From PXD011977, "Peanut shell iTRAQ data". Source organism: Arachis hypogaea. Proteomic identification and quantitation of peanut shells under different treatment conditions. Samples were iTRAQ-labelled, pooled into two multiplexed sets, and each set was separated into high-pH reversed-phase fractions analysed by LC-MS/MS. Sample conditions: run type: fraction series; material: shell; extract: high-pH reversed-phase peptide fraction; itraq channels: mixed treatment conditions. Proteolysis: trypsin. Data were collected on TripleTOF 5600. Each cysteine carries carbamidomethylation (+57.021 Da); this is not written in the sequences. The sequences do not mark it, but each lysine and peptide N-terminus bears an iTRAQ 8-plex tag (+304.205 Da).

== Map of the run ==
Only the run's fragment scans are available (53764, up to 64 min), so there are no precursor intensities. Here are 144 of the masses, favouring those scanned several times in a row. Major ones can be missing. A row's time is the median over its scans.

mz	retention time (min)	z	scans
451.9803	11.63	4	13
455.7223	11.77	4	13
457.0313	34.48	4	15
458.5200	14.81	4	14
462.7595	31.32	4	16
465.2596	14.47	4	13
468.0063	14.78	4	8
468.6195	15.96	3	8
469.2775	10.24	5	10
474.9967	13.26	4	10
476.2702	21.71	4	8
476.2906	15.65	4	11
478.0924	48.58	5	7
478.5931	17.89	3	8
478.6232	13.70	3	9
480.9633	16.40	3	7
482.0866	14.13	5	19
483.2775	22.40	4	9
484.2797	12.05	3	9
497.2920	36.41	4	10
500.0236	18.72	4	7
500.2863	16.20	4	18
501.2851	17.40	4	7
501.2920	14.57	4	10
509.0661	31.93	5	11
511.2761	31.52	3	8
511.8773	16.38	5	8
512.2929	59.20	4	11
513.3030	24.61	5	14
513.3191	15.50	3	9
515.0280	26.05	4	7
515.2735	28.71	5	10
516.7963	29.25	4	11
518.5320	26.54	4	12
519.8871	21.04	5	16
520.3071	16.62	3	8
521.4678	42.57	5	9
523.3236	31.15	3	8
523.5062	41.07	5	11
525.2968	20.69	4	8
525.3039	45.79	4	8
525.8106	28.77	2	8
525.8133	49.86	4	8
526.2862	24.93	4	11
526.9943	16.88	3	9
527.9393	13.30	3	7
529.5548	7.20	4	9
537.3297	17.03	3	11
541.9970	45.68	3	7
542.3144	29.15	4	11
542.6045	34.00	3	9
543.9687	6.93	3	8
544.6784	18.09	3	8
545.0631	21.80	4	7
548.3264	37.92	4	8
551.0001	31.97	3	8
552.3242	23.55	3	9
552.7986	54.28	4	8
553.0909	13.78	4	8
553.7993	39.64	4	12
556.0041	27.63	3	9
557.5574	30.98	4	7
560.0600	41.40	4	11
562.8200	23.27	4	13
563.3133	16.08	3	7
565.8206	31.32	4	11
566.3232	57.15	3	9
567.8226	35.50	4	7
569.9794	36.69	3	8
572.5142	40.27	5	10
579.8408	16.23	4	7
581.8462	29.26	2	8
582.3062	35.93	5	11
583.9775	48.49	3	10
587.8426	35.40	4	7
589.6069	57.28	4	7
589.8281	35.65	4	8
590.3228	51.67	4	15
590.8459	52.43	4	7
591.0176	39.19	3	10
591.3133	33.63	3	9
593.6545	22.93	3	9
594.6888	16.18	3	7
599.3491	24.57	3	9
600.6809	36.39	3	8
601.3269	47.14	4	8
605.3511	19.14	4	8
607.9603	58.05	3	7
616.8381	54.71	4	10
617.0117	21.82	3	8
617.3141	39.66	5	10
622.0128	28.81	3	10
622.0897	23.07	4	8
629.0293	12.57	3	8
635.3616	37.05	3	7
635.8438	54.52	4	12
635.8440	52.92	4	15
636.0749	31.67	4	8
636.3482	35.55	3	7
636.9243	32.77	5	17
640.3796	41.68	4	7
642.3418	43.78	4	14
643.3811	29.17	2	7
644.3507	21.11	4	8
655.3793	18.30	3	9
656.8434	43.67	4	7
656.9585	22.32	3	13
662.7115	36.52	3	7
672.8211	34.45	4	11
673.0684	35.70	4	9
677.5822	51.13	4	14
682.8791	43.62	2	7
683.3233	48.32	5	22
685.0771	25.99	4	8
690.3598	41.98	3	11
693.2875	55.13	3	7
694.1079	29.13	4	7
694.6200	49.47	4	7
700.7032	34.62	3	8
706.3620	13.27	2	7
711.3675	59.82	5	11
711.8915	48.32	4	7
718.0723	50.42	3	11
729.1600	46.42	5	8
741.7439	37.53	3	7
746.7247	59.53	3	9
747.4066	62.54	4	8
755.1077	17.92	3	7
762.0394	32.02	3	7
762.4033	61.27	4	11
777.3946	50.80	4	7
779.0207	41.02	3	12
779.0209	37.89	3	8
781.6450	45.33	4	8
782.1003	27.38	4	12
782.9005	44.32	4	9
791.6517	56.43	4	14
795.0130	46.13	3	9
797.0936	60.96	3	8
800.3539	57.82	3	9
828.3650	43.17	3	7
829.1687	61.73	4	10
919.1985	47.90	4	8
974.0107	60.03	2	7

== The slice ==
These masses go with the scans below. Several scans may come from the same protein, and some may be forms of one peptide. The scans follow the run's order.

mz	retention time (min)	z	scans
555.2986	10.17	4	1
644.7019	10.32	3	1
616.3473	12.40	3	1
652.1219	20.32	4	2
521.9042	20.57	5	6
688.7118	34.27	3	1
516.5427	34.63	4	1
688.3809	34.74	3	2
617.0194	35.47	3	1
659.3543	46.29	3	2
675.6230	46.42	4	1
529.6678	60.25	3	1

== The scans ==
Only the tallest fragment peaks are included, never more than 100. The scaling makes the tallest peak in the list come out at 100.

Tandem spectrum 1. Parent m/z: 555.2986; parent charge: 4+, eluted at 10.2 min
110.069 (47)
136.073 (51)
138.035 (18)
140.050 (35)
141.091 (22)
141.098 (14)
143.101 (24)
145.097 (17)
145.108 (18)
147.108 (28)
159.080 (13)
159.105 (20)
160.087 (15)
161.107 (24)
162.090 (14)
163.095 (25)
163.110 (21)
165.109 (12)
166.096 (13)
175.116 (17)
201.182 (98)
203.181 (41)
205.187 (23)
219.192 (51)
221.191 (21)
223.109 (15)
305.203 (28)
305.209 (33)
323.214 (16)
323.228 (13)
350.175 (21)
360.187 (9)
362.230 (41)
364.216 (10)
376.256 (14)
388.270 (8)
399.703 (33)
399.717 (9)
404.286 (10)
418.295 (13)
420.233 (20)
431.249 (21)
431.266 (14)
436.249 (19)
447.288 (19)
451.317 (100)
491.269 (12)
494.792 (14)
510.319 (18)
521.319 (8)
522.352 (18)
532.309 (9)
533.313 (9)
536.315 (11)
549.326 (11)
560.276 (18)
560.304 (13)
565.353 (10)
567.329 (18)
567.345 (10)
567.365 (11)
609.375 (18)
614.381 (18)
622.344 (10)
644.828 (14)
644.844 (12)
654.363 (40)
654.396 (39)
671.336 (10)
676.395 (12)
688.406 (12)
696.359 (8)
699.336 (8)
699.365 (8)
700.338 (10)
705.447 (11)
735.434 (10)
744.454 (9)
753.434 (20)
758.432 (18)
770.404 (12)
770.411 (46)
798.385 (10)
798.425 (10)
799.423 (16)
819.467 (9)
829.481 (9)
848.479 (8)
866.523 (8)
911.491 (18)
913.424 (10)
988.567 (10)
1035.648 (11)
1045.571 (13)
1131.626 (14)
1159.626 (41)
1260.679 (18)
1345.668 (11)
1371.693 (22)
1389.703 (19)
Rank 1: MLRPADGNETAGSYK
ID confidence: 99%
Not ruled out: none
Protein: transketolase (Ahy_A02g006335, A0A445EA33)
Peak labels: 451.32 [y1] | 136.07 [immonium Y] | 1159.63 [b8] | 1371.69 [b10-H2O] | 436.25 [b1] | 1389.70 [b10] | 614.38 [y2] | 758.43 [y4] | 644.83 [b9 2+] | 1131.63 [a8] | 1045.57 [b7] | 688.41 [b3-NH3] | 705.45 [b3] | 1345.67 [y10] | 988.57 [b6] | 700.34 [y11-NH3 2+] | 829.48 [y5]

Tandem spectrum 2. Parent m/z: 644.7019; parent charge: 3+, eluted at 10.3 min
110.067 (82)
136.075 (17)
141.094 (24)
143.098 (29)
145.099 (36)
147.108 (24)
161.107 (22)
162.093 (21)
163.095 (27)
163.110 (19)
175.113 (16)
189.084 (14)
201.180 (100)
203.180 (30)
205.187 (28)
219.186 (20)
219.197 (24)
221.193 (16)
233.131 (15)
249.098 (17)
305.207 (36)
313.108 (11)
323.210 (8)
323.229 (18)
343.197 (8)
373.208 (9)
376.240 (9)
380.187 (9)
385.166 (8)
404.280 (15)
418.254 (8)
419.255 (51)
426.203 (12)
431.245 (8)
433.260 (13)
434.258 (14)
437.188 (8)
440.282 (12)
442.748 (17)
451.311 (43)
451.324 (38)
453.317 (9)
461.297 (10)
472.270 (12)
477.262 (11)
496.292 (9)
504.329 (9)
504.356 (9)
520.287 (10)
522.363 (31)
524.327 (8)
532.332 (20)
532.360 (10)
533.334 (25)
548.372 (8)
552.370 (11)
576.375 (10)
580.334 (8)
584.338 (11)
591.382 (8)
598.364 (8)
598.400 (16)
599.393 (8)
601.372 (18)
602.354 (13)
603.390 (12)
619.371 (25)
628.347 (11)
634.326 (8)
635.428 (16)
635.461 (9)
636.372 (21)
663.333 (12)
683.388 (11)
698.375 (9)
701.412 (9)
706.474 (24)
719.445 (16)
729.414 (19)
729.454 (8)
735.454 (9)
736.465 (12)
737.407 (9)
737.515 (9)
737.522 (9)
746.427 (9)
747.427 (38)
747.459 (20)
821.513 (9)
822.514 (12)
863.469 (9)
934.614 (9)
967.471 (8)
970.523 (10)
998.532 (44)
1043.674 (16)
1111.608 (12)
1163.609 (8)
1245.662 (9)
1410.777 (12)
Rank 1: NLSQHNLN(+0.98)ALAK
ID confidence: 85%
Not ruled out: NLSQHNLNALAK at M+1 (prob. 15%)
Either deamidation, or the instrument picked a heavier isotope.
Protein: transketolase (Ahy_A02g006335, A0A445EA33)
Peak labels for the leading candidate: 419.26 [b1] | 998.53 [b6] | 451.32 [y1] | 747.43 [b4] | 522.36 [y2] | 619.37 [b3] | 706.47 [y4] | 532.33 [b2] | 729.41 [b4-H2O] | 601.37 [b3-H2O] | 442.75 [b5 2+] | 635.43 [y3] | 602.35 [b3-NH3] | 1410.78 [b10] | 1111.61 [b7] | 821.51 [y5] | 591.38 [a3]

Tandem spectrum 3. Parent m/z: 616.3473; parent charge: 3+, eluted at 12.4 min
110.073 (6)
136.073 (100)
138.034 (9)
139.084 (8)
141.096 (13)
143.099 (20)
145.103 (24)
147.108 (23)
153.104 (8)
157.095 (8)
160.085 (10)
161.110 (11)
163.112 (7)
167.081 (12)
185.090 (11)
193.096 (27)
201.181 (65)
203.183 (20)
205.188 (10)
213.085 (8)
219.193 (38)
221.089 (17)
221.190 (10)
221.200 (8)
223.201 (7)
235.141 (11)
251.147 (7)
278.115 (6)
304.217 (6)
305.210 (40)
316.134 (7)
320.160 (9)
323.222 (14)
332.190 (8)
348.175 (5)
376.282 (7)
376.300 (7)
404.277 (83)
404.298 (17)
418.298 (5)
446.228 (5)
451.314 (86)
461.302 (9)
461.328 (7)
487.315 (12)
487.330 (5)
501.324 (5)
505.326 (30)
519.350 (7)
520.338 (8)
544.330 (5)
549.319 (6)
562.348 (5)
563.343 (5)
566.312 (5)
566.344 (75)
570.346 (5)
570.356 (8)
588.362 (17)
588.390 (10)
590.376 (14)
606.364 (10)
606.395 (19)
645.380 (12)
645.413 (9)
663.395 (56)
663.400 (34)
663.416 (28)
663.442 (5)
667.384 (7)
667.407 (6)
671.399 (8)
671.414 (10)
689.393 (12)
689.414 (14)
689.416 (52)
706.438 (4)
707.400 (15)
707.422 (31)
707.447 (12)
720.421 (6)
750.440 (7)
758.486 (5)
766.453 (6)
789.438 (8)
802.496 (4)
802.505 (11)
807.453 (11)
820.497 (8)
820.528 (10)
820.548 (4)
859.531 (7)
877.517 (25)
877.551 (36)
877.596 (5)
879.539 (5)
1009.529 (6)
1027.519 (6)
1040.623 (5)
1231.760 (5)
Rank 1: VTTTIGYGSPN(+0.98)K
ID confidence: 99%
Not ruled out: none
Protein: transketolase (Ahy_A02g006335, A0A445EA33)
Peak labels: 136.07 [immonium Y] | 451.31 [y1] | 404.28 [b1] | 566.34 [y2] | 305.21 [whole tag] | 663.40 [y3] | 707.42 [b4] | 505.33 [b2] | 877.52 [b6] | 588.36 [b3-H2O] | 689.41 [b4-H2O] | 645.38 [y3-H2O] | 487.32 [b2-H2O] | 807.45 [y5] | 606.36 [b3] | 820.50 [b5] | 789.44 [y5-H2O] | 376.28 [a1] | 859.53 [b6-H2O] | 750.44 [y4] | 549.32 [y2-NH3] | 1027.52 [y7] | 1009.53 [y7-H2O] | 802.50 [b5-H2O]

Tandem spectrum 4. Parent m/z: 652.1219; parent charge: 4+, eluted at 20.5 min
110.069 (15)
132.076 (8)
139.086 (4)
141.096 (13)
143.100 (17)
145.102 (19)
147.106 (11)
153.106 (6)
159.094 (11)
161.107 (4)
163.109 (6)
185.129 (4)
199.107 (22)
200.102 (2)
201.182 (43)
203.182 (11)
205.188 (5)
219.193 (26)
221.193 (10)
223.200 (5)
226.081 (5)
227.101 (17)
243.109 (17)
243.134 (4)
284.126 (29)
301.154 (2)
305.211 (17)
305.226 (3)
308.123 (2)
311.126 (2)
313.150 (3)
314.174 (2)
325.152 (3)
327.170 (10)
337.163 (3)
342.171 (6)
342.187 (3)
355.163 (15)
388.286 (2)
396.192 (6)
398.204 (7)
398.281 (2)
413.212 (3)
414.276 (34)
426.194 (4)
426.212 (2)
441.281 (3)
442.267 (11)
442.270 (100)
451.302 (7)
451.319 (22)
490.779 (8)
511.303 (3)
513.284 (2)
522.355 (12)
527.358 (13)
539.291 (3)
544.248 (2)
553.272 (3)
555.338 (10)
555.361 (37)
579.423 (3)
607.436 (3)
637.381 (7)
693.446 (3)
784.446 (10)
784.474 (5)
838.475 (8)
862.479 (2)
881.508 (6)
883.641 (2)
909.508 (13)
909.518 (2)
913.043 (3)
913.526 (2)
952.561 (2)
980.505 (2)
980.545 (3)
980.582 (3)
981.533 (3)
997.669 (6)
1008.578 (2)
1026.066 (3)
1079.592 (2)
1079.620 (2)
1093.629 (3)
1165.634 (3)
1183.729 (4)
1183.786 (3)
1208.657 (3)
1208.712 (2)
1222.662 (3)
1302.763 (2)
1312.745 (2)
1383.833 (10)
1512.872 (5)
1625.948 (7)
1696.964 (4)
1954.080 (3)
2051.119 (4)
Rank 1: HIPEGAALEAEWNKK
ID confidence: 99%
Not ruled out: none
Protein: transketolase (Ahy_A02g006335, A0A445EA33)
Peak labels: 442.27 [b1] | 555.36 [b2] | 414.28 [a1] | 451.32 [y1] | 305.21 [whole tag] | 110.07 [immonium H] | 355.16 [internal PEGA] | 527.36 [a2] | 909.51 [b6] | 159.09 [immonium W] | 1383.83 [y6] | 838.48 [b5] | 490.78 [b7 2+] | 1625.95 [y8] | 881.51 [a6] | 997.67 [y3] | 1512.87 [y7] | 2051.12 [y13] | 1183.73 [y4] | 1696.96 [y9] | 1093.63 [b8] | 1954.08 [y12] | 913.04 [y11 2+] | 980.55 [b7] | 1026.07 [y13 2+] | 1222.66 [b9] | 200.10 [internal GAA]

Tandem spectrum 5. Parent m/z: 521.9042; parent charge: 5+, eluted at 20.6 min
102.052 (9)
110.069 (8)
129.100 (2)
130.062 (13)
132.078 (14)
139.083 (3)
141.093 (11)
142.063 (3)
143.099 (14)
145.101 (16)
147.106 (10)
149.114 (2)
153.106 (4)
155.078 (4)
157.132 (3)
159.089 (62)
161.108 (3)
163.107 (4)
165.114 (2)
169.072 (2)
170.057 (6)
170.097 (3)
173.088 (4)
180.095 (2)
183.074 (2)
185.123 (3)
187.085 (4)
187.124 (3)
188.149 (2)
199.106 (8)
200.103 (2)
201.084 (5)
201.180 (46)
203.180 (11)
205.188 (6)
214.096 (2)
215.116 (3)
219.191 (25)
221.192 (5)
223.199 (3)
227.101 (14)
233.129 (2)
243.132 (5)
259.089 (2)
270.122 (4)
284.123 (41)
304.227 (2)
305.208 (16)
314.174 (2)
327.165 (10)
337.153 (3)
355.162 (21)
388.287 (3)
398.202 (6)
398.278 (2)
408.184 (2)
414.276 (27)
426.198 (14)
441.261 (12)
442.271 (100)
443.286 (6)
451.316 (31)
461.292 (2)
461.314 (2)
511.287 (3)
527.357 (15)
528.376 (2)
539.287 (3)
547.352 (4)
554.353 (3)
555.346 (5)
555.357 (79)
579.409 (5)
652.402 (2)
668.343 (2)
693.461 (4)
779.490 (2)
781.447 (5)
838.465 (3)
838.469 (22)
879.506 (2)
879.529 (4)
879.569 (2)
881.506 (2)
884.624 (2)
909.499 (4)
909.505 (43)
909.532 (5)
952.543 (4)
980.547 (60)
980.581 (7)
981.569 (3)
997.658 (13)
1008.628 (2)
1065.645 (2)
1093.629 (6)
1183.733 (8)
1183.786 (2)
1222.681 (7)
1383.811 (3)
The same neutral mass as scan 4, in a different charge state and at about the same time. The peaks in common include scan 4's b6, b7, b8, b9, y1, y3, y4 and y6.
Rank 1: HIPEGAALEAEWNKK
ID confidence: 99%
Not ruled out: none
Protein: transketolase (Ahy_A02g006335, A0A445EA33)
Peak labels: 442.27 [b1] | 555.36 [b2] | 159.09 [immonium W] | 980.55 [b7] | 909.51 [b6] | 284.12 [internal PEG] | 451.32 [y1] | 414.28 [a1] | 838.47 [b5] | 355.16 [internal PEGA] | 527.36 [a2] | 426.20 [internal PEGAA] | 227.10 [internal PE] | 997.66 [y3] | 1183.73 [y4] | 110.07 [immonium H] | 199.11 [internal PE-CO] | 1222.68 [b9] | 1093.63 [b8] | 781.45 [b4] | 243.13 [internal LE] | 952.54 [a7] | 547.35 [internal NK] | 1383.81 [y6] | 200.10 [internal GAA] | 652.40 [b3] | 881.51 [a6]

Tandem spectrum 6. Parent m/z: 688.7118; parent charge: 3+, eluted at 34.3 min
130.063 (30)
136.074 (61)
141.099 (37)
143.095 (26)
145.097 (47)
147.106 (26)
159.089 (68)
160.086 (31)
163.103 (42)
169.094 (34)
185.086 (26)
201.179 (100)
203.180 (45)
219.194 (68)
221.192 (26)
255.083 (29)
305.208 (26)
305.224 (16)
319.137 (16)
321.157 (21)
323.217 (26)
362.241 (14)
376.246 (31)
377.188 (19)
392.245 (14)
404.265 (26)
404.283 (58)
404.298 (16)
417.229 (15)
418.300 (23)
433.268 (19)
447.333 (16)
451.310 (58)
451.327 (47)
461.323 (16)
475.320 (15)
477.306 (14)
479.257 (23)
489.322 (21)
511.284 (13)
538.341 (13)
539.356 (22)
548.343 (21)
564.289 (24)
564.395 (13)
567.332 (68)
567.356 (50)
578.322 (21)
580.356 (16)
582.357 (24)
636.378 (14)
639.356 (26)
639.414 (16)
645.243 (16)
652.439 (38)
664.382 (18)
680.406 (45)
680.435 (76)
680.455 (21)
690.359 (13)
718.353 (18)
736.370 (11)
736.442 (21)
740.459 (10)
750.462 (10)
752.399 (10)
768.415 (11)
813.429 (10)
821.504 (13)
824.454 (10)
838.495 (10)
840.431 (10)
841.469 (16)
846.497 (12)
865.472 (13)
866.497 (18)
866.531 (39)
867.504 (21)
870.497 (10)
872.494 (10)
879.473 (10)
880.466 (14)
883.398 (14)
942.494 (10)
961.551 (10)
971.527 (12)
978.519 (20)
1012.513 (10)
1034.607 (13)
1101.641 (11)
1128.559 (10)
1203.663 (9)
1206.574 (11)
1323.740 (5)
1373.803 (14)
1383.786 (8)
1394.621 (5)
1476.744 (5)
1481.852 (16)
Rank 1: VYLWPASTTTGMK at M+1
ID confidence: 99%
Not ruled out: none
Protein: S5 DRBM domain-containing protein (Ahy_A04g020076, A0A445DH39)
Peak labels: 680.44 [b3] | 159.09 [immonium W] | 136.07 [immonium Y] | 451.31 [y1] | 404.28 [b1] | 567.36 [b2] | 652.44 [a3] | 582.36 [y2] | 539.36 [a2] | 867.50 [b4 iso1] | 866.50 [b4] | 841.47 [y5] | 1034.61 [b6] | 1012.51 [y7-NH3] | 824.45 [y5-NH3] | 1323.74 [b9]

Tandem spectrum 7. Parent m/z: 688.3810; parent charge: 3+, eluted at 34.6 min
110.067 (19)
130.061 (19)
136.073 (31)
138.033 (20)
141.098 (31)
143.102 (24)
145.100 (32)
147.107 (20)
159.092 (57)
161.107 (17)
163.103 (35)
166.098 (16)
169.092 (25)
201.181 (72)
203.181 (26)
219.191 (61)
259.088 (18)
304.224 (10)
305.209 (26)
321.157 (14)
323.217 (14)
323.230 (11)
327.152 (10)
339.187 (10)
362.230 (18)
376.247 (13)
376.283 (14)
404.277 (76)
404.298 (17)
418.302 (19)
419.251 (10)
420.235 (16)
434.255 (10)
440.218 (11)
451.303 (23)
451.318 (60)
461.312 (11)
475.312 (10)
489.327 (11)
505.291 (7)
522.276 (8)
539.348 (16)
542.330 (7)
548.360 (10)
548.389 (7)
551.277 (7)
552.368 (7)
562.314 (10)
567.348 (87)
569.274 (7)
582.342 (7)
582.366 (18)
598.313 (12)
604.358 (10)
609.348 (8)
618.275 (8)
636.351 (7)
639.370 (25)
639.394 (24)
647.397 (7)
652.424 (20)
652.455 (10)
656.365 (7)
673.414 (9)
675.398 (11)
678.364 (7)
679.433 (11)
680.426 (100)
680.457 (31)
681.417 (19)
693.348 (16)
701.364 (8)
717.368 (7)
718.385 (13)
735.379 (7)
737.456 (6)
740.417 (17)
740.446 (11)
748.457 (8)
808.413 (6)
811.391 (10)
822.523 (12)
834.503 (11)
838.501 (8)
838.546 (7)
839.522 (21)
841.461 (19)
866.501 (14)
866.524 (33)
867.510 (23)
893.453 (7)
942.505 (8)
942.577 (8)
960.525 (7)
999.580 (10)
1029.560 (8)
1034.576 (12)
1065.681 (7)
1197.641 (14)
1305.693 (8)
Rank 1: VYLWPASTTTGMK
ID confidence: 99%
Not ruled out: none
Protein: S5 DRBM domain-containing protein (Ahy_A04g020076, A0A445DH39)
Peak labels: 680.43 [b3] | 567.35 [b2] | 404.28 [b1] | 451.32 [y1] | 159.09 [immonium W] | 136.07 [immonium Y] | 305.21 [whole tag] | 639.37 [y3] | 652.42 [a3] | 841.46 [y5] | 582.37 [y2] | 740.42 [y4] | 539.35 [a2] | 866.50 [b4] | 376.28 [a1] | 1197.64 [y9] | 1034.58 [b6] | 1305.69 [b9-H2O] | 1029.56 [y7] | 942.51 [y6]

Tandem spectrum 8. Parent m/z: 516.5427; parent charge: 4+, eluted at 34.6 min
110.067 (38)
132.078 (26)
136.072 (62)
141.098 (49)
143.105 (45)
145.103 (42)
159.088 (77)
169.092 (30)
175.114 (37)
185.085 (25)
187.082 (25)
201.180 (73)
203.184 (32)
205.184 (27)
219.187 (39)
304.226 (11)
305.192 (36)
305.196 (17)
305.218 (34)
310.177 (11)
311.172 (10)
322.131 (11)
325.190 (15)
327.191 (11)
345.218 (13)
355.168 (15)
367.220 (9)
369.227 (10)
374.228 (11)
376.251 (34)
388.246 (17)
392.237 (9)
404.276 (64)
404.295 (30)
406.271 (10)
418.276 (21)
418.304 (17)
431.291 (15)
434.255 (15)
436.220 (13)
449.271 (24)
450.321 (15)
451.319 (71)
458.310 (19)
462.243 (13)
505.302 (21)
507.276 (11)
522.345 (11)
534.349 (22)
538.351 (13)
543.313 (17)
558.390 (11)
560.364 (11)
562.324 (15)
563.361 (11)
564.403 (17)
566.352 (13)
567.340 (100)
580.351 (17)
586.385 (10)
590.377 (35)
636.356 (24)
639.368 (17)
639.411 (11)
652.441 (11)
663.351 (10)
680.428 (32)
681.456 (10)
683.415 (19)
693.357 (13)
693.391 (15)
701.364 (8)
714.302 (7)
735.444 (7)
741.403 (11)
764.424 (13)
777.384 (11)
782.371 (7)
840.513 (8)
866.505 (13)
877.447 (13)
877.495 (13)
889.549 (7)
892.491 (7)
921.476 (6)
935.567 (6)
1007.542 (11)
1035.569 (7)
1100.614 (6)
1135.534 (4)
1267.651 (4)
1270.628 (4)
Same neutral mass as scan 7, at another charge and at about the same time. The peaks in common include scan 7's b1, b2, b3, b4, y1 and y3.
Rank 1: VYLWPASTTTGMK
ID confidence: 98%
Not ruled out: none
Protein: S5 DRBM domain-containing protein (Ahy_A04g020076, A0A445DH39)
Peak labels: 567.34 [b2] | 451.32 [y1] | 404.28 [b1] | 680.43 [b3] | 639.37 [y3] | 866.51 [b4] | 652.44 [a3] | 1100.61 [y8]

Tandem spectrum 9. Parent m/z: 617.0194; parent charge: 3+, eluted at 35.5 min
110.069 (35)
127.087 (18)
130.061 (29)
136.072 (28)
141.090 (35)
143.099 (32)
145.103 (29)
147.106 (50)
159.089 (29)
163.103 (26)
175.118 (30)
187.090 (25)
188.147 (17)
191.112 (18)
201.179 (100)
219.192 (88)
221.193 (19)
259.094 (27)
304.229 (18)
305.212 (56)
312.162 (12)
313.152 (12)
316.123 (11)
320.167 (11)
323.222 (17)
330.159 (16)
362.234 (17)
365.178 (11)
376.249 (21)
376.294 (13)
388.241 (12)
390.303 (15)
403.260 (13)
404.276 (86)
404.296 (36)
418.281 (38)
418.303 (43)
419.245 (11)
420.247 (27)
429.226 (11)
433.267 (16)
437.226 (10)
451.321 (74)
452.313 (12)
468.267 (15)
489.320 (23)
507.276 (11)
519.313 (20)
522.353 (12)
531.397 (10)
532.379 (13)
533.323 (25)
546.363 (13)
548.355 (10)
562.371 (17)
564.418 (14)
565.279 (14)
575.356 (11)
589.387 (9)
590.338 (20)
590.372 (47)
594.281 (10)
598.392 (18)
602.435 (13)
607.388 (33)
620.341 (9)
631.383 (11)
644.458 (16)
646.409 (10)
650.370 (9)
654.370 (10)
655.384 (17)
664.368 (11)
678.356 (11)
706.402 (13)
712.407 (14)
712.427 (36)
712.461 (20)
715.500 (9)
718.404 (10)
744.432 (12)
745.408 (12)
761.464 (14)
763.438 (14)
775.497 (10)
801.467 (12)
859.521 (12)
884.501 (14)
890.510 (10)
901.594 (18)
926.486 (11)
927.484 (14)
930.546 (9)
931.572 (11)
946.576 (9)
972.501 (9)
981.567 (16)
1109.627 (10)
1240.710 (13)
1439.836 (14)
Rank 1: VYRGGFVPM(+15.99)AK
ID confidence: 30%
Not ruled out: none
Protein: CCHC-type domain-containing protein (Ahy_A05g024577, A0A445D618), if the peptide is right
Peak labels: 404.28 [b1] | 451.32 [y1] | 305.21 [whole tag] | 433.27 [y5 2+] | 763.44 [b4-NH3] | 522.35 [y2] | 419.25 [b5 2+] | 664.37 [b9 2+]

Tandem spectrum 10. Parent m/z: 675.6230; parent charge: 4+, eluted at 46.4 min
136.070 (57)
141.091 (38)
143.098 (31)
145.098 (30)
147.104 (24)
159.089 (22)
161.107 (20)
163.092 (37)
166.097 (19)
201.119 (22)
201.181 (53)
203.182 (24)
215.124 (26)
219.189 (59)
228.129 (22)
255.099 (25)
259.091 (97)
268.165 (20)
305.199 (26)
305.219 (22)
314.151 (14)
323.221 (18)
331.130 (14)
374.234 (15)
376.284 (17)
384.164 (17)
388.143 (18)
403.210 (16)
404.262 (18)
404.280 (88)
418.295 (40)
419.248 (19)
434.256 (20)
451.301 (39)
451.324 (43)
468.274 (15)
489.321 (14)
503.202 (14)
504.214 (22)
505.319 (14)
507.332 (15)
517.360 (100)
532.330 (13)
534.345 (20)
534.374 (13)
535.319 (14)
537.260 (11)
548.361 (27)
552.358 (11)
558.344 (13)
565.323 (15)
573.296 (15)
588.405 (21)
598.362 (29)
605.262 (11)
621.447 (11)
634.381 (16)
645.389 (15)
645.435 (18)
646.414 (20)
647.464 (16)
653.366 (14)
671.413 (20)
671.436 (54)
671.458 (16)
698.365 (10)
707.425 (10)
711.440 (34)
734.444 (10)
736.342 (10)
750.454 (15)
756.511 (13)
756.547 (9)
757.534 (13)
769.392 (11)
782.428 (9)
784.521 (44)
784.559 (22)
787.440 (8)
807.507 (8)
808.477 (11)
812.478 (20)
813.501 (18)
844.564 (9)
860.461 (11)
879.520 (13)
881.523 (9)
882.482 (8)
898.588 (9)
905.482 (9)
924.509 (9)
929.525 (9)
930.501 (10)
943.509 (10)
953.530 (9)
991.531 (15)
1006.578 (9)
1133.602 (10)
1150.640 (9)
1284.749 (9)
Rank 1: VLPGLLGGSADLASSNMTLM(+15.99)K
ID confidence: 99%
Not ruled out: none
Protein: transketolase (Ahy_A02g006335, A0A445EA33)
Peak labels: 517.36 [b2] | 404.28 [b1] | 671.44 [b4] | 784.52 [b5] | 451.32 [y1] | 711.44 [y3] | 598.36 [y2] | 812.48 [y4] | 268.17 [internal LPG] | 376.28 [a1] | 879.52 [y5-CH4SO] | 943.51 [y5] | 1284.75 [b11]

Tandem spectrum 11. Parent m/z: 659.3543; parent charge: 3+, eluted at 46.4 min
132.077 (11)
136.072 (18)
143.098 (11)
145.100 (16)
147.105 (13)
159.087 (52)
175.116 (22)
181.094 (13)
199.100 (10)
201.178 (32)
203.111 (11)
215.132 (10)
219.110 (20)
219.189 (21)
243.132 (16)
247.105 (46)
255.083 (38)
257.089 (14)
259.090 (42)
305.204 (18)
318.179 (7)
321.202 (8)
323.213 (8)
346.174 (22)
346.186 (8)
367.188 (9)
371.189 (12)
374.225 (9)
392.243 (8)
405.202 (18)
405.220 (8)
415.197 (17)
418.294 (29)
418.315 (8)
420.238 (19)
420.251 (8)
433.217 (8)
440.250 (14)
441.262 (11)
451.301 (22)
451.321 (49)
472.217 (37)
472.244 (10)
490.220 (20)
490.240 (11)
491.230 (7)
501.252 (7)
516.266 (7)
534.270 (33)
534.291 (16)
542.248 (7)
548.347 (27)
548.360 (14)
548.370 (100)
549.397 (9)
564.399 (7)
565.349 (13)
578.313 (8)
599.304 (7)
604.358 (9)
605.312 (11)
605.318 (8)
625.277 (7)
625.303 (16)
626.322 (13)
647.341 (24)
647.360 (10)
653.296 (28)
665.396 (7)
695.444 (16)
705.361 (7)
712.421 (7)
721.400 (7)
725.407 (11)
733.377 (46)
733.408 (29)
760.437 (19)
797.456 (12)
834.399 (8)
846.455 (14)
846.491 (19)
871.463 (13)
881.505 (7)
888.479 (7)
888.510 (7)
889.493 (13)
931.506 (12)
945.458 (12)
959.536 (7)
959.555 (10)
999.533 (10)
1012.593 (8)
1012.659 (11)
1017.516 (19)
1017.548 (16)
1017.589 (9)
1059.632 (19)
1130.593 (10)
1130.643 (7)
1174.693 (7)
Rank 1: N(+0.98)NAQILEQLLETER
ID confidence: 95%
Not ruled out: none
Protein: GB1/RHD3-type G domain-containing protein (Ahy_A03g011504, A0A445DQX3)
Peak labels: 733.38 [b4] | 647.34 [y5] | 175.12 [y1] | 1017.52 [y8] | 420.24 [b1] | 405.20 [y3] | 534.29 [b2] | 846.46 [b5] | 871.46 [y7-NH3] | 203.11 [y3 2+] | 1130.59 [y9] | 959.56 [b6] | 392.24 [a1] | 605.32 [b3] | 516.27 [b2-H2O] | 888.48 [y7]

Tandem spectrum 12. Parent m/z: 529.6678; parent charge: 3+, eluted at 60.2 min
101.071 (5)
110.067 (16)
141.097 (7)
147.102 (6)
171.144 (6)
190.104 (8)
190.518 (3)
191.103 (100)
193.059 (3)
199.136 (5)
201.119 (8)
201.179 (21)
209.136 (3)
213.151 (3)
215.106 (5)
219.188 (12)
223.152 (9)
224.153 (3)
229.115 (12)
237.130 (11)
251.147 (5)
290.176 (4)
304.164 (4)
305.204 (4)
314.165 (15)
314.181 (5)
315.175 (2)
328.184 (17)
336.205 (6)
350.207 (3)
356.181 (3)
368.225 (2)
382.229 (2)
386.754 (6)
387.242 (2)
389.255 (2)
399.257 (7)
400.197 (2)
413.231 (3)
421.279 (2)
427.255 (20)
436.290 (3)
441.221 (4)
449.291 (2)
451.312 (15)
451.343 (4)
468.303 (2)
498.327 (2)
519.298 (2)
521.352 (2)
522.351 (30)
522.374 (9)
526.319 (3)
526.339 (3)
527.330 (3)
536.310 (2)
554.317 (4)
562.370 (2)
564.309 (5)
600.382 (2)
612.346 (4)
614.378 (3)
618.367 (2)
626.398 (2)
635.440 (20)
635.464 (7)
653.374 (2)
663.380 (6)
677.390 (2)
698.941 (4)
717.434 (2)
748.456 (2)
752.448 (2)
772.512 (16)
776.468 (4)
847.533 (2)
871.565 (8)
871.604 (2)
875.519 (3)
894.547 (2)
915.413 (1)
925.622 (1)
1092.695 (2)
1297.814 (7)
Rank 1: ALLNVHLAK
ID confidence: 95%
Not ruled out: none
Protein: H15 domain-containing protein (Ahy_B03g062983, A0A444ZW09)
Peak labels: 522.35 [y2] | 635.44 [y3] | 772.51 [y4] | 451.31 [y1] | 871.57 [y5] | 386.75 [y4 2+] | 436.29 [y5 2+]

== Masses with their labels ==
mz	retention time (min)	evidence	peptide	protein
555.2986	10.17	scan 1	MLRPADGNETAGSYK	transketolase (A0A445EA33)
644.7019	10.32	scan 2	NLSQHNLN(+0.98)ALAK	transketolase (A0A445EA33)
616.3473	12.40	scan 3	VTTTIGYGSPN(+0.98)K	transketolase (A0A445EA33)
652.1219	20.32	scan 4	HIPEGAALEAEWNKK	transketolase (A0A445EA33)
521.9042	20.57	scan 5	HIPEGAALEAEWNKK	transketolase (A0A445EA33)
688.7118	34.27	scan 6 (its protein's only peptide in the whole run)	VYLWPASTTTGMK at M+1	S5 DRBM domain-containing protein (A0A445DH39) (rests on one peptide)
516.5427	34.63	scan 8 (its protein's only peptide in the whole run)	VYLWPASTTTGMK	S5 DRBM domain-containing protein (A0A445DH39) (rests on one peptide)
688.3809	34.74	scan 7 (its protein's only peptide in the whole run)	VYLWPASTTTGMK	S5 DRBM domain-containing protein (A0A445DH39) (rests on one peptide)
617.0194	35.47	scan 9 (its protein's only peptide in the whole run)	VYRGGFVPM(+15.99)AK (only a guess)	CCHC-type domain-containing protein (A0A445D618), if the peptide is right (rests on one peptide)
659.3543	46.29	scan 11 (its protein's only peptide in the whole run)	N(+0.98)NAQILEQLLETER	GB1/RHD3-type G domain-containing protein (A0A445DQX3) (rests on one peptide)
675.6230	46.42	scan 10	VLPGLLGGSADLASSNMTLM(+15.99)K	transketolase (A0A445EA33)
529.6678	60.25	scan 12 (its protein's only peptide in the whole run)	ALLNVHLAK	H15 domain-containing protein (A0A444ZW09) (rests on one peptide)

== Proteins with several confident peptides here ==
- Scans 1, 2, 3, 4, 5 and 10: 5 peptides of transketolase (Ahy_A02g006335, A0A445EA33). These scans cover residues 319-330, 373-387, 432-464 and 565-579 of its 738 residues.